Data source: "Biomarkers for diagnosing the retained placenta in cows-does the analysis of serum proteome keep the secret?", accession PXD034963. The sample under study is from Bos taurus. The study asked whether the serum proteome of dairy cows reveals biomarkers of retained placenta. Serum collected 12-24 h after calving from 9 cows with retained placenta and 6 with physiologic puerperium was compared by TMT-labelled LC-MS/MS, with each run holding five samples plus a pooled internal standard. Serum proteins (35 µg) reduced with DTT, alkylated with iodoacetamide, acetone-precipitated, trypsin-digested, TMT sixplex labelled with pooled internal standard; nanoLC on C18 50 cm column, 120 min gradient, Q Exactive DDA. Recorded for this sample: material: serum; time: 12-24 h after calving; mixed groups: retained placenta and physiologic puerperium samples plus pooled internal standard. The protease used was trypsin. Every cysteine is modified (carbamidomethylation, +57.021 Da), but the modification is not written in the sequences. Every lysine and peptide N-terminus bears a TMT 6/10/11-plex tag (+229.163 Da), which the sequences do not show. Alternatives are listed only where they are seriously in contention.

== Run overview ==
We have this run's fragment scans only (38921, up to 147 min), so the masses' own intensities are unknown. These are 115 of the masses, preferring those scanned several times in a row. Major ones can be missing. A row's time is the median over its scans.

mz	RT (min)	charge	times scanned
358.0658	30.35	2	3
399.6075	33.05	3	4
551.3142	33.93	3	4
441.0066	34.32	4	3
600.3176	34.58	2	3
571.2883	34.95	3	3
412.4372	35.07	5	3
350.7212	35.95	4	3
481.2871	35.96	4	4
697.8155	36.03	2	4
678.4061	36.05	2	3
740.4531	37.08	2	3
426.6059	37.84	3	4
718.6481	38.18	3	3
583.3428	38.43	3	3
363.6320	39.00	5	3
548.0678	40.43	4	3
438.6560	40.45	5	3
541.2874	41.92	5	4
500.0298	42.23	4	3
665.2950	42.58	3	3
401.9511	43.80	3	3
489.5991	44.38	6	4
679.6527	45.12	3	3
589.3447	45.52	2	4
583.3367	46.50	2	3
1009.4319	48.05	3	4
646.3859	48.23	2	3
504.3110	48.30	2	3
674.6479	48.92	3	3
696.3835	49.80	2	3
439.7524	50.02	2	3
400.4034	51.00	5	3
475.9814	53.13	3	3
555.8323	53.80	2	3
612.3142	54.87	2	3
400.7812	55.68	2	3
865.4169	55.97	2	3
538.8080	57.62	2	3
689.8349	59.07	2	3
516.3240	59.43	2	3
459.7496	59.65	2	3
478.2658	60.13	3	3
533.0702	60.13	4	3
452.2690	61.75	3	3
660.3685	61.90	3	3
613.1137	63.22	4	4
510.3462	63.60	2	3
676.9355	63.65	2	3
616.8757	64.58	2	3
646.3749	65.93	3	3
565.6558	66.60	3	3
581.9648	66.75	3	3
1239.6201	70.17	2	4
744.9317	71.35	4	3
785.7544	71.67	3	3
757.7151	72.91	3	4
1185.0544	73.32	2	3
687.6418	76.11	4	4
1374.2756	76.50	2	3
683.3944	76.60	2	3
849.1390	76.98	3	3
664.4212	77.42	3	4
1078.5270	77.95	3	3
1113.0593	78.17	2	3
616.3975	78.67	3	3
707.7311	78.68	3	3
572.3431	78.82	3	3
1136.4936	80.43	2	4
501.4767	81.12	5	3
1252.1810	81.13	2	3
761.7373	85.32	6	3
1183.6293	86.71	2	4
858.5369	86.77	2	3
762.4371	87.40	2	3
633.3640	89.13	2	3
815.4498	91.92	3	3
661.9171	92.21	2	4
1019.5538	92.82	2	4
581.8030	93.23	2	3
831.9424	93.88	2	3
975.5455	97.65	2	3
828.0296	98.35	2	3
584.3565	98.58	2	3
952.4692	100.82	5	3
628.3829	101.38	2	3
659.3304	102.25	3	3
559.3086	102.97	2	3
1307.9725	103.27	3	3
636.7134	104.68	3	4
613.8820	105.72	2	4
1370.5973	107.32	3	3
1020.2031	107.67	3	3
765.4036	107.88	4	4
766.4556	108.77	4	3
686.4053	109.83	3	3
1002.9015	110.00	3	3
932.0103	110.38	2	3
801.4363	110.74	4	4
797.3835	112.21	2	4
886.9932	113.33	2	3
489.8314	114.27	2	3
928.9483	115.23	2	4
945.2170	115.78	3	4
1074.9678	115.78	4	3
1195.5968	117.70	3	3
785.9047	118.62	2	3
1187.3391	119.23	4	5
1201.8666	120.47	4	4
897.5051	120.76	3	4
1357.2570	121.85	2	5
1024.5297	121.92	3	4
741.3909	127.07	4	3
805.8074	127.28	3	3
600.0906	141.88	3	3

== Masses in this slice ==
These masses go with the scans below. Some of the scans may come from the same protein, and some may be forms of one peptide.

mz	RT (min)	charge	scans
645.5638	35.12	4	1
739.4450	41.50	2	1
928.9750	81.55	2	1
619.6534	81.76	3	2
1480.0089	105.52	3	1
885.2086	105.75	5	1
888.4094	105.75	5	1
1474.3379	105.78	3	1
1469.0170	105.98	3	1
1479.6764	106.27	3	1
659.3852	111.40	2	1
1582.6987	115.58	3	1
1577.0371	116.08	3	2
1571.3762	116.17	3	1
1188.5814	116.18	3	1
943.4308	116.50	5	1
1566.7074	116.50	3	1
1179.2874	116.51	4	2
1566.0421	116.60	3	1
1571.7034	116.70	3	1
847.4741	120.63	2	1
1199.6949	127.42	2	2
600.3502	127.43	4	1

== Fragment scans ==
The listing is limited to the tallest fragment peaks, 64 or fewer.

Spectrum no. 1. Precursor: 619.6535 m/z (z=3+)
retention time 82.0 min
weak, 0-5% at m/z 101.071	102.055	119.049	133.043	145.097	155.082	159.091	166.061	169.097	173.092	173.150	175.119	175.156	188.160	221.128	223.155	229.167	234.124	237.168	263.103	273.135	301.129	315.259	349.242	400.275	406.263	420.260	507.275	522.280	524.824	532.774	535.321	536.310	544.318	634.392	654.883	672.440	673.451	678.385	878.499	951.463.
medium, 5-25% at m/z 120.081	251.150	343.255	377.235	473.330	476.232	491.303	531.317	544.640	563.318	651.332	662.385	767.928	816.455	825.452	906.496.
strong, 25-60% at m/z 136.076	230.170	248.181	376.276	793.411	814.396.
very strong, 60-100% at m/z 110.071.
Fragment annotation:
110.071,immonium H
120.081,immonium F
133.043,immonium C(cam)
136.076,immonium Y
223.155,int LH-CO
230.170,intact tag
251.150,int LH
263.103,int FD
273.135,int HY-CO
301.129,int HY
315.259,a1+
343.255,b1+
376.276,y1+
400.275,b2+
476.232,y5++
491.303,y2+
522.280,b7++
531.317,b3+
532.774,y6++
651.332,y3+
678.385,b4+
793.411,b5+
814.396,y4+
878.499,a6+
906.496,b6+
951.463,y5+
Best hit: LGMFDLHYCDK (confidence 0.99)
From: Alpha-1-antiproteinase (SERPINA1, P34955)

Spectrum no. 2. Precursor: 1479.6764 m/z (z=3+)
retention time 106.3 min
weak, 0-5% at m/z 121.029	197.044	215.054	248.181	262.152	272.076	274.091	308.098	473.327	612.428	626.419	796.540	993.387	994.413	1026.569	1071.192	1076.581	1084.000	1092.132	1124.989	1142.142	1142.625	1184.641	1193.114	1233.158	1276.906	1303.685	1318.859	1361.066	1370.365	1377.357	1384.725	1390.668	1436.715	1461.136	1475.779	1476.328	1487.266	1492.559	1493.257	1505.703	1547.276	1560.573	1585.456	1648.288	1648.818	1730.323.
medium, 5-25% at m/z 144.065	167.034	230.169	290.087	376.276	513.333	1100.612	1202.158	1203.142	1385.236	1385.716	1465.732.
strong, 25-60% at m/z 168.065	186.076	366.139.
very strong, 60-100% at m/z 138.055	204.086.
Fragment annotation:
138.055,ox HexNAc fragment
144.065,ox HexNAc fragment
168.065,ox HexNAc-2H2O
186.076,ox HexNAc-H2O
204.086,ox HexNAc
230.169,intact tag
290.087,ox NeuGc-H2O
308.098,ox NeuGc
366.139,ox HexHexNAc
376.276,y1+
513.333,y2+
626.419,y3+
1026.569,y7+
1100.612,Y0++
1202.158,Y1++
1303.685,Y2++
1384.725,Y3++
1385.236,Y3++ isotope
1465.732,Y4++
Best hit: GLGFN[Glycan:HexNAc4Hex5NeuGc2]LTELAEAEIHK (confidence 0.90)
From: Alpha-1-antiproteinase (SERPINA1, P34955)

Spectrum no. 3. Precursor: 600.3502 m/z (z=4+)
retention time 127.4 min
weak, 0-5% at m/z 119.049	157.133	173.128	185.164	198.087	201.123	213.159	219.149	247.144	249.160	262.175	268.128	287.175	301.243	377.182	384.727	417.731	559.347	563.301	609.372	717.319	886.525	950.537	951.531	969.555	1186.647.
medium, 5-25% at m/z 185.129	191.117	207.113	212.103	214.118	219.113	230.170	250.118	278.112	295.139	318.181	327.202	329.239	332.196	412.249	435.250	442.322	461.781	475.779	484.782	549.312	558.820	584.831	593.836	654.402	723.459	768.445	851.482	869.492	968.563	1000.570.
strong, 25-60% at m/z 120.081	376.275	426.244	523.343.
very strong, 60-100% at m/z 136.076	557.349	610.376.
Fragment annotation:
120.081,immonium F
136.076,immonium Y
157.133,int AL-CO
173.128,int TV-CO
185.129,int AL
185.164,int LV-CO
191.117,int FA-CO
201.123,int TV
212.103,int PN
213.159,int LV
214.118,int VN
219.113,int FA
219.149,int VF-CO
230.170,intact tag
247.144,int VF
250.118,int NY-CO
262.175,y2++
278.112,int NY
301.243,a1+
318.181,int VFA
327.202,int LVN
329.239,b1+
332.196,int FAL
376.275,y1+
377.182,int VNY
435.250,y5-NH3++
442.322,b2+
523.343,y2+
557.349,b3+
610.376,y3+
654.402,b4+
723.459,y4+
768.445,b5+
851.482,b6-H2O+
869.492,b6+
886.525,y5+
951.531,b7-NH3+
968.563,b7+
1000.570,y6+
Best hit: VLDPNTVFALVNYISFK (confidence 0.99)
From: Alpha-1-antiproteinase (SERPINA1, P34955)

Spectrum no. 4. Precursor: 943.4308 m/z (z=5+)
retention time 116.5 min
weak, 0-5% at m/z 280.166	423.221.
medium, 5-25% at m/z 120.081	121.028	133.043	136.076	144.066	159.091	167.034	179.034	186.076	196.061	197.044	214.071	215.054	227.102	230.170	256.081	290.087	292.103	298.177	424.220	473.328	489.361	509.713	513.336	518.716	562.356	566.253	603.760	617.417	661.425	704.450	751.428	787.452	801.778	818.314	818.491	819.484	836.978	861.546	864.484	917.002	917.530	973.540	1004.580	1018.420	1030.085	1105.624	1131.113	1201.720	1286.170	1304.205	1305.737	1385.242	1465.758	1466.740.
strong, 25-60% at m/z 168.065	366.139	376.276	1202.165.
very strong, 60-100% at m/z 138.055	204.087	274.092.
Fragment annotation: no ion series assigned
Best hit: unassigned

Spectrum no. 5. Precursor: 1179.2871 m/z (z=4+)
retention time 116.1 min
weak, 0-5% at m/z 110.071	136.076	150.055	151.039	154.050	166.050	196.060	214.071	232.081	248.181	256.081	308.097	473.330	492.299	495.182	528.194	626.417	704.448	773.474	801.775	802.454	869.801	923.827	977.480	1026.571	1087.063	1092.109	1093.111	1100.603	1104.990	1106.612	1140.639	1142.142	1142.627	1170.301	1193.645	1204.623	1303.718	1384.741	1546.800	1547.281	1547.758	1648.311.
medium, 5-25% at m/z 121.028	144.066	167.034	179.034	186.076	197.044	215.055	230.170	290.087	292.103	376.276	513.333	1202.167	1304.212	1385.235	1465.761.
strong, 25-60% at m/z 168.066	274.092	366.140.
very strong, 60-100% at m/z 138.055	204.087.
Fragment annotation:
110.071,immonium H
138.055,ox HexNAc fragment
144.066,ox HexNAc fragment
168.066,ox HexNAc-2H2O
186.076,ox HexNAc-H2O
204.087,ox HexNAc
230.170,intact tag
274.092,ox NeuAc-H2O
290.087,ox NeuGc-H2O
292.103,ox NeuAc
308.097,ox NeuGc
366.140,ox HexHexNAc
376.276,y1+
513.333,y2+
528.194,ox Hex2HexNAc
626.417,y3+
801.775,Y1+++
1026.571,y7+
1100.603,Y0++
1202.167,Y1++
1303.718,Y2++
1304.212,Y2++ isotope
1384.741,Y3++
1385.235,Y3++ isotope
1465.761,Y4++
1546.800,Y5++
Best hit: GLGFN[Glycan:HexNAc4Hex5NeuAc2NeuGc1]LTELAEAEIHK via the M+2 peak (confidence 0.90)
From: Alpha-1-antiproteinase (SERPINA1, P34955)

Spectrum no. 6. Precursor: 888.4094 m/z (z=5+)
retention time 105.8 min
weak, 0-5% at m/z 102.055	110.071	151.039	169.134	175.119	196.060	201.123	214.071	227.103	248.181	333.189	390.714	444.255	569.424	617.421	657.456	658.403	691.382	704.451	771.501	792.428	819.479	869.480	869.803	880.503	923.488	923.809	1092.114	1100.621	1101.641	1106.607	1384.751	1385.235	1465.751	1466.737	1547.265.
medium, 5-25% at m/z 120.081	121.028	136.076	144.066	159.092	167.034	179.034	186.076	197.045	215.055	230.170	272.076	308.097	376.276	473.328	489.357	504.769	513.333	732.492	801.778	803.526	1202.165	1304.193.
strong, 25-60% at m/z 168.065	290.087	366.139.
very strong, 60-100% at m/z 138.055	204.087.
Fragment annotation: no ion series assigned
Best hit: unknown

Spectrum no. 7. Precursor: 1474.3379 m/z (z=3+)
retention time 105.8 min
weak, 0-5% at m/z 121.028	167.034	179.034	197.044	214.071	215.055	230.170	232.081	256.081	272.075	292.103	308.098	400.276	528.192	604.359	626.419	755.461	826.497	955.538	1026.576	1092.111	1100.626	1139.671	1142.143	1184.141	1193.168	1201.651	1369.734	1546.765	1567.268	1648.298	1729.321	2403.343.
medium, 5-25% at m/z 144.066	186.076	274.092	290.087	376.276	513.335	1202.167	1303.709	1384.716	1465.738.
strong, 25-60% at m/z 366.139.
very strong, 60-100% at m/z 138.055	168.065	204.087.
Fragment annotation:
138.055,ox HexNAc fragment
144.066,ox HexNAc fragment
168.065,ox HexNAc-2H2O
186.076,ox HexNAc-H2O
204.087,ox HexNAc
230.170,intact tag
274.092,ox NeuAc-H2O
290.087,ox NeuGc-H2O
292.103,ox NeuAc
308.098,ox NeuGc
366.139,ox HexHexNAc
376.276,y1+
400.276,b2+
513.335,y2+
528.192,ox Hex2HexNAc
604.359,b4+
626.419,y3+
755.461,y4+
826.497,y5+
955.538,y6+
1026.576,y7+
1100.626,Y0++
1139.671,y8+
1202.167,Y1++
1303.709,Y2++
1384.716,Y3++
Best hit: GLGFN[Glycan:HexNAc4Hex5NeuAc1NeuGc1]LTELAEAEIHK (confidence 0.90)
From: Alpha-1-antiproteinase (SERPINA1, P34955)

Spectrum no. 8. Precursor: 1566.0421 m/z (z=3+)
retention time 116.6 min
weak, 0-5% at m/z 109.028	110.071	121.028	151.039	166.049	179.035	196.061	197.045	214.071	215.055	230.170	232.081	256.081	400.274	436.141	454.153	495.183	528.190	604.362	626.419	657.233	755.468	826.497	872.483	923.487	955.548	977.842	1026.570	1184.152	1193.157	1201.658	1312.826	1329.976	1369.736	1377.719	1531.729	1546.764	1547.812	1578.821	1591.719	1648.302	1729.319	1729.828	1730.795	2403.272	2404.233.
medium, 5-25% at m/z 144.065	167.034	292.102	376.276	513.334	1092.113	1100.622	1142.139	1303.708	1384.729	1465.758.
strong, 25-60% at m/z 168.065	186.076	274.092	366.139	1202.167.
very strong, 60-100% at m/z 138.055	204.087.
Fragment annotation:
110.071,immonium H
138.055,ox HexNAc fragment
144.065,ox HexNAc fragment
168.065,ox HexNAc-2H2O
186.076,ox HexNAc-H2O
204.087,ox HexNAc
230.170,intact tag
274.092,ox NeuAc-H2O
292.102,ox NeuAc
366.139,ox HexHexNAc
376.276,y1+
400.274,b2+
513.334,y2+
528.190,ox Hex2HexNAc
604.362,b4+
626.419,y3+
657.233,ox HexHexNAcNeuAc
755.468,y4+
826.497,y5+
872.483,y13++
923.487,Y3+++
955.548,y6+
1026.570,y7+
1100.622,Y0++
1202.167,Y1++
1303.708,Y2++
1369.736,y10+
1384.729,Y3++
1465.758,Y4++
1546.764,Y5++
2403.272,Y1+
Best hit: GLGFN[Glycan:HexNAc4Hex5NeuAc3]LTELAEAEIHK (confidence 0.90)
From: Alpha-1-antiproteinase (SERPINA1, P34955)

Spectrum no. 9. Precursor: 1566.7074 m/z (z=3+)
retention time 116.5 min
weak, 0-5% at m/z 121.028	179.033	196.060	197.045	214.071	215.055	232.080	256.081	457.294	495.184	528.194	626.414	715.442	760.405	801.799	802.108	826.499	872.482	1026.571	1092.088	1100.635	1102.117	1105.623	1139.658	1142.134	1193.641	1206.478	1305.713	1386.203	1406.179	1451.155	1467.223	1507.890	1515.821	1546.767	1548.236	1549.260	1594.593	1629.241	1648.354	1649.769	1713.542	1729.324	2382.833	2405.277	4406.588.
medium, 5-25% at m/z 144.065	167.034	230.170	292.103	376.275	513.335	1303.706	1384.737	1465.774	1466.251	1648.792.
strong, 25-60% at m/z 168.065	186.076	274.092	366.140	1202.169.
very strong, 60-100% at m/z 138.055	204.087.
Fragment annotation:
138.055,ox HexNAc fragment
144.065,ox HexNAc fragment
168.065,ox HexNAc-2H2O
186.076,ox HexNAc-H2O
204.087,ox HexNAc
230.170,intact tag
274.092,ox NeuAc-H2O
292.103,ox NeuAc
366.140,ox HexHexNAc
376.275,y1+
457.294,b3+
513.335,y2+
528.194,ox Hex2HexNAc
626.414,y3+
826.499,y5+
872.482,y13++
1026.571,y7+
1100.635,Y0++
1139.658,y8+
1202.169,Y1++
1303.706,Y2++
1384.737,Y3++
1465.774,Y4++
1546.767,Y5++
Best hit: GLGFN[Glycan:HexNAc4Hex5NeuAc3]LTELAEAEIHK via the M+2 peak (confidence 0.90)
From: Alpha-1-antiproteinase (SERPINA1, P34955)

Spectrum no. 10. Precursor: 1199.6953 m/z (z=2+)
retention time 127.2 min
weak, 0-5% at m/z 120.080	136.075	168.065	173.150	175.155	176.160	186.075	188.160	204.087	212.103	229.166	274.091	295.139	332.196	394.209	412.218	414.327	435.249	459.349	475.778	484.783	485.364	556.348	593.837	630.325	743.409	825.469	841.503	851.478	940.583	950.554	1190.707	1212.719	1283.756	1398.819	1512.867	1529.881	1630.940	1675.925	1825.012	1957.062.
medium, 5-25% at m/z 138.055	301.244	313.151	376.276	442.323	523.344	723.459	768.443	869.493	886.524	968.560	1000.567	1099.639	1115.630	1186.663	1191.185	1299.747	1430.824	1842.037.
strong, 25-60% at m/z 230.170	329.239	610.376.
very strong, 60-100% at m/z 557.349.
Same neutral mass as scan 3, in a different charge state and at about the same time. Shared peaks include that scan's b6+, b7+, y1+, y2+, y3+, y4+, y5+ and y6+.
Fragment annotation:
120.080,immonium F
136.075,immonium Y
212.103,int PN
230.170,intact tag
295.139,int PNT-H2O
301.244,a1+
313.151,int PNT
329.239,b1+
332.196,int FAL
376.276,y1+
412.218,int PNTV
414.327,a2+
442.323,b2+
523.344,y2+
557.349,b3+
610.376,y3+
630.325,int PNTVFA
723.459,y4+
768.443,b5+
841.503,a6+
851.478,b6-H2O+
869.493,b6+
886.524,y5+
950.554,b7-H2O+
968.560,b7+
1000.567,y6+
1099.639,y7+
1115.630,b8+
1186.663,b9+
1191.185,prec-NH3++
1212.719,y8+
1283.756,y9+
1299.747,b10+
1398.819,b11+
1430.824,y10+
1512.867,b12+
1529.881,y11+
1630.940,y12+
1675.925,b13+
1825.012,y14-NH3+
1842.037,y14+
1957.062,y15+
Best hit: VLDPNTVFALVNYISFK (confidence 0.99)
From: Alpha-1-antiproteinase (SERPINA1, P34955)

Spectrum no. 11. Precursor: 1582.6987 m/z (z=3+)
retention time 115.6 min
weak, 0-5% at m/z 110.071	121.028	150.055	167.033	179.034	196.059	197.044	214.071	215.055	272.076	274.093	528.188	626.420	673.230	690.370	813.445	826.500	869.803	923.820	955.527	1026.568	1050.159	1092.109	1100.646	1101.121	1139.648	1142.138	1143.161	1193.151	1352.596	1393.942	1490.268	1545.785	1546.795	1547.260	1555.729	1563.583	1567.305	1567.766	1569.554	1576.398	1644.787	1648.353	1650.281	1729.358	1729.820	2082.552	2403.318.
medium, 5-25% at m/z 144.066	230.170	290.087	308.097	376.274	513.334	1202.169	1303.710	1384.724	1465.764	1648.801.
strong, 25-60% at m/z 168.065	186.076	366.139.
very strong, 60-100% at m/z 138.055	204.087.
Fragment annotation:
110.071,immonium H
138.055,ox HexNAc fragment
144.066,ox HexNAc fragment
168.065,ox HexNAc-2H2O
186.076,ox HexNAc-H2O
204.087,ox HexNAc
230.170,intact tag
290.087,ox NeuGc-H2O
308.097,ox NeuGc
366.139,ox HexHexNAc
376.274,y1+
513.334,y2+
528.188,ox Hex2HexNAc
626.420,y3+
826.500,y5+
955.527,y6+
1026.568,y7+
1139.648,y8+
1202.169,Y1++
1303.710,Y2++
1384.724,Y3++
1465.764,Y4++
1546.795,Y5++
2403.318,Y1+
Best hit: GLGFN[Glycan:HexNAc4Hex5NeuGc3]LTELAEAEIHK via the M+2 peak (confidence 0.90)
From: Alpha-1-antiproteinase (SERPINA1, P34955)

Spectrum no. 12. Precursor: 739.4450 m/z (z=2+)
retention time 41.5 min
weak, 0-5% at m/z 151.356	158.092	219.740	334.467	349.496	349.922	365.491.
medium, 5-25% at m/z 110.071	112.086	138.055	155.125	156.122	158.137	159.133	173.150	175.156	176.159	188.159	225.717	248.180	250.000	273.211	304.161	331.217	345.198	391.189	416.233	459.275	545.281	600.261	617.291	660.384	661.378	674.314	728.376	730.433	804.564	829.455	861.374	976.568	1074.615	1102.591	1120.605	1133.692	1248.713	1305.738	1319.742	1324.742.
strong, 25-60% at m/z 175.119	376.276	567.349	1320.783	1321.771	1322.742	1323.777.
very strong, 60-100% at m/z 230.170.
Fragment annotation:
230.170,intact tag
345.198,b1+
376.276,y1+
416.233,b2+
545.281,b3+
567.349,y6++
674.314,b4+
730.433,prec-H2O++
804.564,y3+
1133.692,y6+
Best hit: DAEEAKK (confidence 0.80)
From: Alpha-1-antiproteinase (SERPINA1, P34955), if the peptide is right

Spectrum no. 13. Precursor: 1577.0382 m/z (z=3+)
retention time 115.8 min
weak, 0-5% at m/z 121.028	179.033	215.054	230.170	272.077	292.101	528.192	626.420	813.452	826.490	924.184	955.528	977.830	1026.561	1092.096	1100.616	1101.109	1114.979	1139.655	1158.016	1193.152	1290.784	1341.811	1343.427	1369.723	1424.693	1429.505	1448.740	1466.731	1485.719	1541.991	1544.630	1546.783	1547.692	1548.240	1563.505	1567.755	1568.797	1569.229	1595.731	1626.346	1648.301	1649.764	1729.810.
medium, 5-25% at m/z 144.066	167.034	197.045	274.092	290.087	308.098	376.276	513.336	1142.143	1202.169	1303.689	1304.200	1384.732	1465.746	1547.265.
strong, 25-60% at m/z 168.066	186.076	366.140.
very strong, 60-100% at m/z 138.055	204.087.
Fragment annotation:
138.055,ox HexNAc fragment
144.066,ox HexNAc fragment
168.066,ox HexNAc-2H2O
186.076,ox HexNAc-H2O
204.087,ox HexNAc
230.170,intact tag
274.092,ox NeuAc-H2O
290.087,ox NeuGc-H2O
292.101,ox NeuAc
308.098,ox NeuGc
366.140,ox HexHexNAc
376.276,y1+
513.336,y2+
528.192,ox Hex2HexNAc
626.420,y3+
826.490,y5+
955.528,y6+
1026.561,y7+
1100.616,Y0++
1101.109,Y0++ isotope
1139.655,y8+
1202.169,Y1++
1303.689,Y2++
1304.200,Y2++ isotope
1384.732,Y3++
1465.746,Y4++
1546.783,Y5++
Best hit: GLGFN[Glycan:HexNAc4Hex5NeuAc1NeuGc2]LTELAEAEIHK via the M+1 peak (confidence 0.90)
From: Alpha-1-antiproteinase (SERPINA1, P34955)

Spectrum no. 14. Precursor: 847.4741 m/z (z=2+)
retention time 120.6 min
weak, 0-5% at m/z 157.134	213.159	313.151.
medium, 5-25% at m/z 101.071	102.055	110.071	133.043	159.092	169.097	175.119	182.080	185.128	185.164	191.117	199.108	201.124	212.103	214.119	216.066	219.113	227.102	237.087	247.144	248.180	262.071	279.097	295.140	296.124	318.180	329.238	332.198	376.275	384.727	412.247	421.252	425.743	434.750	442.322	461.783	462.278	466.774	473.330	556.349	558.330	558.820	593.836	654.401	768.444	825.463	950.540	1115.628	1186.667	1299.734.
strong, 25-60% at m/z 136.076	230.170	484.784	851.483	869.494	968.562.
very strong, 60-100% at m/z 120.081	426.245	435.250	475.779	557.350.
Relative to scan 3, the neutral mass is about 704.44 Da lighter. Shared peaks include scan 3's b1+, b2+, b3+, b4+, b5+, b6+ and b7+. Shifted by that mass: scan 3's y5+ to 182.080 (y1+ here), y6+ to 296.124 (y2+ here).
Fragment annotation:
120.081,immonium F
136.076,immonium Y
157.134,int AL-CO
182.080,y1+
185.128,int AL
185.164,int LV-CO
191.117,int FA-CO
201.124,int TV
212.103,int PN
213.159,int LV
214.119,int VN
219.113,int FA
230.170,intact tag
247.144,int VF
279.097,y2-NH3+
295.140,int PNT-H2O
296.124,y2+
313.151,int PNT
318.180,int VFA
329.238,b1+
332.198,int FAL
442.322,b2+
557.350,b3+
654.401,b4+
768.444,b5+
851.483,b6-H2O+
869.494,b6+
950.540,b7-H2O+
968.562,b7+
1115.628,b8+
1186.667,b9+
Best hit: VLDPNTVFALVNY (confidence 0.99)
From: Alpha-1-antiproteinase (SERPINA1, P34955)

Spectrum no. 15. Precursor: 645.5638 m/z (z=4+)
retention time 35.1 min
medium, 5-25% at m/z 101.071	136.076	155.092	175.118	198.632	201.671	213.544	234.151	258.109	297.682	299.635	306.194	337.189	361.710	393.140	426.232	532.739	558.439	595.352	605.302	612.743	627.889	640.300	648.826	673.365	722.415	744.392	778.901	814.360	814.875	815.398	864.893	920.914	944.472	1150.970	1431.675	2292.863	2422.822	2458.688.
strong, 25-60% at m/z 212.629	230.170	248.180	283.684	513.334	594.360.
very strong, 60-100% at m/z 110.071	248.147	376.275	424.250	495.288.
Fragment annotation:
101.071,immonium Q
110.071,immonium H
212.629,b2++
230.170,intact tag
248.147,b3++
258.109,int QE
297.682,b4++
337.189,y3++
361.710,b5++
376.275,y1+
424.250,b2+
426.232,b6++
495.288,b3+
513.334,y2+
594.360,b4+
605.302,y8++
640.300,y9-NH3++
648.826,y9++
673.365,y3+
722.415,b5+
814.360,y12++
864.893,y13++
944.472,y6+
Best hit: GHAVQETDDTSHQEAACHK (confidence 0.99)
From: Alpha-1-antiproteinase (SERPINA1, P34955)

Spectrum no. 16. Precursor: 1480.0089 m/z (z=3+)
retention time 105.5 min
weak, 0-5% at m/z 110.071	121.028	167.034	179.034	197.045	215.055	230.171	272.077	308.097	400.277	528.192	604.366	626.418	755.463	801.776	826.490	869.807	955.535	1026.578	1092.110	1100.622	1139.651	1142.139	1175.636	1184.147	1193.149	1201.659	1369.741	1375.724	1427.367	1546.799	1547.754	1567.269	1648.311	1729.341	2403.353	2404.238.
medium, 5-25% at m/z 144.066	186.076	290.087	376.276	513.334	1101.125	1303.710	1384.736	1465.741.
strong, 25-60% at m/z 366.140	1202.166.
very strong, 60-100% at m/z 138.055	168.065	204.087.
Fragment annotation:
110.071,immonium H
138.055,ox HexNAc fragment
144.066,ox HexNAc fragment
168.065,ox HexNAc-2H2O
186.076,ox HexNAc-H2O
204.087,ox HexNAc
230.171,intact tag
290.087,ox NeuGc-H2O
308.097,ox NeuGc
366.140,ox HexHexNAc
376.276,y1+
400.277,b2+
513.334,y2+
528.192,ox Hex2HexNAc
604.366,b4+
626.418,y3+
755.463,y4+
801.776,Y1+++
826.490,y5+
955.535,y6+
1026.578,y7+
1100.622,Y0++
1101.125,Y0++ isotope
1139.651,y8+
1202.166,Y1++
1303.710,Y2++
1369.741,y10+
1384.736,Y3++
1465.741,Y4++
1546.799,Y5++
2403.353,Y1+
Best hit: GLGFN[Glycan:HexNAc4Hex5NeuGc2]LTELAEAEIHK via the M+1 peak (confidence 0.90)
From: Alpha-1-antiproteinase (SERPINA1, P34955)

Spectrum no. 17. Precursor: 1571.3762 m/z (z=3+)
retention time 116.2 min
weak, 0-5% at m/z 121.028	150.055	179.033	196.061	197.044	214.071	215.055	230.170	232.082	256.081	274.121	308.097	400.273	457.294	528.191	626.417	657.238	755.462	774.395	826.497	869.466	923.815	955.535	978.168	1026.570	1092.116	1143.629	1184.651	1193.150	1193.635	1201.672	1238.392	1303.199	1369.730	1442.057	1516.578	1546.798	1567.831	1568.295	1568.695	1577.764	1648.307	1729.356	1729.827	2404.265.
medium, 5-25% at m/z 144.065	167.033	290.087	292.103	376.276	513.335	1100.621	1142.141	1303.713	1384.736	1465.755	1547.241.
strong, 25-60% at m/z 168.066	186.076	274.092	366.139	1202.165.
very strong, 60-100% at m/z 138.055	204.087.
Fragment annotation:
138.055,ox HexNAc fragment
144.065,ox HexNAc fragment
168.066,ox HexNAc-2H2O
186.076,ox HexNAc-H2O
204.087,ox HexNAc
230.170,intact tag
274.092,ox NeuAc-H2O
290.087,ox NeuGc-H2O
292.103,ox NeuAc
308.097,ox NeuGc
366.139,ox HexHexNAc
376.276,y1+
400.273,b2+
457.294,b3+
513.335,y2+
528.191,ox Hex2HexNAc
626.417,y3+
657.238,ox HexHexNAcNeuAc
755.462,y4+
826.497,y5+
869.466,Y2+++
955.535,y6+
1026.570,y7+
1100.621,Y0++
1202.165,Y1++
1303.713,Y2++
1369.730,y10+
1384.736,Y3++
1465.755,Y4++
1546.798,Y5++
Best hit: GLGFN[Glycan:HexNAc4Hex5NeuAc2NeuGc1]LTELAEAEIHK (confidence 0.90)
From: Alpha-1-antiproteinase (SERPINA1, P34955)

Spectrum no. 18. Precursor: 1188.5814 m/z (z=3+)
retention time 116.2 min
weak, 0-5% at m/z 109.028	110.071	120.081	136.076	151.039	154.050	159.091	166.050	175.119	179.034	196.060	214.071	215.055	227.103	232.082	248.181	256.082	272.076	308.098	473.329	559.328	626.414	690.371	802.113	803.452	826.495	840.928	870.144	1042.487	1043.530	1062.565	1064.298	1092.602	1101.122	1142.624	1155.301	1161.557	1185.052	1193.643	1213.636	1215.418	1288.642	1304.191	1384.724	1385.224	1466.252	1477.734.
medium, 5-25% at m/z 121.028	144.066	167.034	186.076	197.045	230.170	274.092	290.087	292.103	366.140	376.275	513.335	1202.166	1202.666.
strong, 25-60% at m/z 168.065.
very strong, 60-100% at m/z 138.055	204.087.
Fragment annotation:
110.071,immonium H
120.081,immonium F
138.055,ox HexNAc fragment
144.066,ox HexNAc fragment
168.065,ox HexNAc-2H2O
186.076,ox HexNAc-H2O
204.087,ox HexNAc
230.170,intact tag
366.140,ox HexHexNAc
376.275,y1+
513.335,y2+
626.414,y3+
826.495,y5+
1202.166,Y1++
1202.666,Y1++ isotope
1384.724,Y3++
1385.224,Y3++ isotope
Best hit: GLGFNLTELAEAEIHK, glycosylated (about 1362 Da of glycan, composition uncertain), taking the precursor as the M+1 isotope peak (confidence 0.90)
From: Alpha-1-antiproteinase (SERPINA1, P34955)

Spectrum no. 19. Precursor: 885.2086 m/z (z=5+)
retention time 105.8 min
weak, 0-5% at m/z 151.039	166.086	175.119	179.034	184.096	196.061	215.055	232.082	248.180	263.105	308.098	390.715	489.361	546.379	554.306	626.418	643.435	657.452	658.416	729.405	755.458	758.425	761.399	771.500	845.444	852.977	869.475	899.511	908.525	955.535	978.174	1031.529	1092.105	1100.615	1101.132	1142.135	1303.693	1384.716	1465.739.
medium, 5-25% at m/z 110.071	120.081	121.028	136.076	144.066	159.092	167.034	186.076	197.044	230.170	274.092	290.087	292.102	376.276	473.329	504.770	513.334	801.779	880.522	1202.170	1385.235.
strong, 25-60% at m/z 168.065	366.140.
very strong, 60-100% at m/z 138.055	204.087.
Fragment annotation:
110.071,immonium H
120.081,immonium F
138.055,ox HexNAc fragment
144.066,ox HexNAc fragment
168.065,ox HexNAc-2H2O
186.076,ox HexNAc-H2O
204.087,ox HexNAc
230.170,intact tag
274.092,ox NeuAc-H2O
290.087,ox NeuGc-H2O
292.102,ox NeuAc
308.098,ox NeuGc
366.140,ox HexHexNAc
376.276,y1+
513.334,y2+
626.418,y3+
755.458,y4+
801.779,Y1+++
869.475,Y2+++
955.535,y6+
1031.529,Y5+++
1100.615,Y0++
1202.170,Y1++
1303.693,Y2++
1384.716,Y3++
1465.739,Y4++
Best hit: GLGFN[Glycan:HexNAc4Hex5NeuAc1NeuGc1]LTELAEAEIHK via the M+1 peak (confidence 0.90)
From: Alpha-1-antiproteinase (SERPINA1, P34955)

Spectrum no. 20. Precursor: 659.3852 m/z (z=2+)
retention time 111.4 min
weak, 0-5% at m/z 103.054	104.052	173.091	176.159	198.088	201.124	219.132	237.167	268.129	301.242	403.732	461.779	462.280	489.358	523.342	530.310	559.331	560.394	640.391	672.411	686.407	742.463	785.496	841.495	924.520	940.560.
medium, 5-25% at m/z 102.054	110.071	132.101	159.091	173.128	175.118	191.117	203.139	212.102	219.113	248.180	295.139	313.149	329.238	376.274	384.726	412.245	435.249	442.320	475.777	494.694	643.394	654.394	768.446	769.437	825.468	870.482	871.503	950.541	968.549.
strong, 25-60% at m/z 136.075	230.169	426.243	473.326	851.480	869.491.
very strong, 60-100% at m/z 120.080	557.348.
Compared with scan 14, this peptide measures about 376.18 Da lighter. The peaks in common include scan 14's b1+, b2+, b3+, b4+, b5+, b6+ and b7+.
Fragment annotation:
120.080,immonium F
132.101,y1+
173.128,int TV-CO
191.117,int FA-CO
201.124,int TV
203.139,y2+
212.102,int PN
219.113,int FA
230.169,intact tag
295.139,int PNT-H2O
301.242,a1+
313.149,int PNT
329.238,b1+
442.320,b2+
557.348,b3+
654.394,b4+
768.446,b5+
841.495,a6+
851.480,b6-H2O+
869.491,b6+
940.560,a7+
950.541,b7-H2O+
968.549,b7+
Best hit: VLDPNTVFAL (confidence 0.99)
From: Alpha-1-antiproteinase (SERPINA1, P34955)

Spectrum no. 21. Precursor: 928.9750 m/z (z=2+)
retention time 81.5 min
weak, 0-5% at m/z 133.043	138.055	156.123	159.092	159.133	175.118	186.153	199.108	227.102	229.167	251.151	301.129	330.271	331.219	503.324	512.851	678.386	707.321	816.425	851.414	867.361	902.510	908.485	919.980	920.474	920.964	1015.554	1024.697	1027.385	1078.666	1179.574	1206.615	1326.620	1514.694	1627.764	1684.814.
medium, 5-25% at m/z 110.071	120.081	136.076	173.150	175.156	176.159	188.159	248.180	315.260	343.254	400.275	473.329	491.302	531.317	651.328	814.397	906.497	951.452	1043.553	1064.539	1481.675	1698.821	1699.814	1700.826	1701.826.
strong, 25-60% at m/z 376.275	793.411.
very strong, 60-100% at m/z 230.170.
The same neutral mass as scan 1, in a different charge state and at about the same time. The peaks in common include that scan's b4+, b5+, b6+, y1+, y2+, y3+, y4+ and y5+.
Fragment annotation:
110.071,immonium H
120.081,immonium F
133.043,immonium C(cam)
136.076,immonium Y
230.170,intact tag
251.151,int LH
301.129,int HY
315.260,a1+
343.254,b1+
376.275,y1+
400.275,b2+
491.302,y2+
503.324,a3+
531.317,b3+
651.328,y3+
678.386,b4+
793.411,b5+
814.397,y4+
906.497,b6+
951.452,y5+
1015.554,a7+
1043.553,b7+
1064.539,y6+
1179.574,y7+
1206.615,b8+
1481.675,b10+
1514.694,y10+
Best hit: LGMFDLHYCDK (confidence 0.99)
From: Alpha-1-antiproteinase (SERPINA1, P34955)

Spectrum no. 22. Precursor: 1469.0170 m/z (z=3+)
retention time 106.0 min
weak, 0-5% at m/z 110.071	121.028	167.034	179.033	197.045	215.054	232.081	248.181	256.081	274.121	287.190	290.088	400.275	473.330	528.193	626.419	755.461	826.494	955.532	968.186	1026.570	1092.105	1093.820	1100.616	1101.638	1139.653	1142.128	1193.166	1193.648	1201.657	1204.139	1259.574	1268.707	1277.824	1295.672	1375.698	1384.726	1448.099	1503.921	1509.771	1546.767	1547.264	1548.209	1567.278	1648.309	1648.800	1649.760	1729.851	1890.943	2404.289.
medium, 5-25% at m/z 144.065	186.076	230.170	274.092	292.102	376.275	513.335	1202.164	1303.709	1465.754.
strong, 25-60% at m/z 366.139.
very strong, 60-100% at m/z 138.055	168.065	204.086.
Fragment annotation:
110.071,immonium H
138.055,ox HexNAc fragment
144.065,ox HexNAc fragment
168.065,ox HexNAc-2H2O
186.076,ox HexNAc-H2O
204.086,ox HexNAc
230.170,intact tag
274.092,ox NeuAc-H2O
287.190,b1+
292.102,ox NeuAc
366.139,ox HexHexNAc
376.275,y1+
400.275,b2+
513.335,y2+
528.193,ox Hex2HexNAc
626.419,y3+
755.461,y4+
826.494,y5+
955.532,y6+
1026.570,y7+
1100.616,Y0++
1139.653,y8+
1202.164,Y1++
1268.707,y9+
1303.709,Y2++
1384.726,Y3++
1465.754,Y4++
1546.767,Y5++
1547.264,Y5++ isotope
Best hit: GLGFN[Glycan:HexNAc4Hex5NeuAc2]LTELAEAEIHK (confidence 0.90)
From: Alpha-1-antiproteinase (SERPINA1, P34955)

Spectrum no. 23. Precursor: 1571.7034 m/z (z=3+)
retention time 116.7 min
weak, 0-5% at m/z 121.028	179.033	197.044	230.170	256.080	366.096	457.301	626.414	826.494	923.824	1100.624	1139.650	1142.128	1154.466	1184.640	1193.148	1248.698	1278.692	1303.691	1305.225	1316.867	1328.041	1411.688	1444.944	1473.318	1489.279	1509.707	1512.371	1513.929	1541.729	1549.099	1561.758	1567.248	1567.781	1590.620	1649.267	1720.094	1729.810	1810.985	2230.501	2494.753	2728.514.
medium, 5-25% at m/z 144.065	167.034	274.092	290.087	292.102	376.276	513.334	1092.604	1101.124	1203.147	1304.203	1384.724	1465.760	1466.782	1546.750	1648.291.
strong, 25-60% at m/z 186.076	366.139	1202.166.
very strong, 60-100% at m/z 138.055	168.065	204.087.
Fragment annotation:
138.055,ox HexNAc fragment
144.065,ox HexNAc fragment
168.065,ox HexNAc-2H2O
186.076,ox HexNAc-H2O
204.087,ox HexNAc
230.170,intact tag
274.092,ox NeuAc-H2O
292.102,ox NeuAc
366.139,ox HexHexNAc
376.276,y1+
457.301,b3+
513.334,y2+
626.414,y3+
826.494,y5+
1100.624,Y0++
1101.124,Y0++ isotope
1139.650,y8+
1202.166,Y1++
1303.691,Y2++
1304.203,Y2++ isotope
1384.724,Y3++
1465.760,Y4++
Best hit: GLGFNLTELAEAEIHK, glycosylated (about 2513 Da of glycan, composition uncertain) (confidence 0.90)
From: Alpha-1-antiproteinase (SERPINA1, P34955)

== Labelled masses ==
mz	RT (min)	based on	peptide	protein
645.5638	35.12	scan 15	GHAVQETDDTSHQEAACHK	SERPINA1
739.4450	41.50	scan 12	DAEEAKK (uncertain)	SERPINA1, if the peptide is right
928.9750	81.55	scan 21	LGMFDLHYCDK	SERPINA1
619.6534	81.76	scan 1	LGMFDLHYCDK	SERPINA1
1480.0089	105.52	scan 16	GLGFN[Glycan:HexNAc4Hex5NeuGc2]LTELAEAEIHK via the M+1 peak	SERPINA1
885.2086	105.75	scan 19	GLGFN[Glycan:HexNAc4Hex5NeuAc1NeuGc1]LTELAEAEIHK via the M+1 peak	SERPINA1
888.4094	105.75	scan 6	not assigned	-
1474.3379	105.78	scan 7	GLGFN[Glycan:HexNAc4Hex5NeuAc1NeuGc1]LTELAEAEIHK	SERPINA1
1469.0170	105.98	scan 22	GLGFN[Glycan:HexNAc4Hex5NeuAc2]LTELAEAEIHK	SERPINA1
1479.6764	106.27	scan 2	GLGFN[Glycan:HexNAc4Hex5NeuGc2]LTELAEAEIHK	SERPINA1
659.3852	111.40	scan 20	VLDPNTVFAL	SERPINA1
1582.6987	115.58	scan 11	GLGFN[Glycan:HexNAc4Hex5NeuGc3]LTELAEAEIHK via the M+2 peak	SERPINA1
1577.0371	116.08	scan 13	GLGFN[Glycan:HexNAc4Hex5NeuAc1NeuGc2]LTELAEAEIHK via the M+1 peak	SERPINA1
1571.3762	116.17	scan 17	GLGFN[Glycan:HexNAc4Hex5NeuAc2NeuGc1]LTELAEAEIHK	SERPINA1
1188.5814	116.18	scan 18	GLGFNLTELAEAEIHK plus an N-glycan near 1362 Da; its composition is open, taking the precursor as the M+1 isotope peak	SERPINA1
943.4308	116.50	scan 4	not assigned	-
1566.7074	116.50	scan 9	GLGFN[Glycan:HexNAc4Hex5NeuAc3]LTELAEAEIHK via the M+2 peak	SERPINA1
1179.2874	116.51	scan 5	GLGFN[Glycan:HexNAc4Hex5NeuAc2NeuGc1]LTELAEAEIHK via the M+2 peak	SERPINA1
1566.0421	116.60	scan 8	GLGFN[Glycan:HexNAc4Hex5NeuAc3]LTELAEAEIHK	SERPINA1
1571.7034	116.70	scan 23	GLGFNLTELAEAEIHK with an N-glycan of about 2513 Da, composition not settled	SERPINA1
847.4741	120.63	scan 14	VLDPNTVFALVNY	SERPINA1
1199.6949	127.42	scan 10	VLDPNTVFALVNYISFK	SERPINA1
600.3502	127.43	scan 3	VLDPNTVFALVNYISFK	SERPINA1

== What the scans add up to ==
- Scans 1, 2, 3, 5, 7, 8, 9, 10, 11, 13, 14, 15, 16, 17, 18, 19, 20, 21, 22 and 23: 6 peptides of Alpha-1-antiproteinase (SERPINA1, P34955). These scans cover residues 29-47, 101-116, 197-213 and 246-256 of its 416 residues. Scan 12 may belong here too.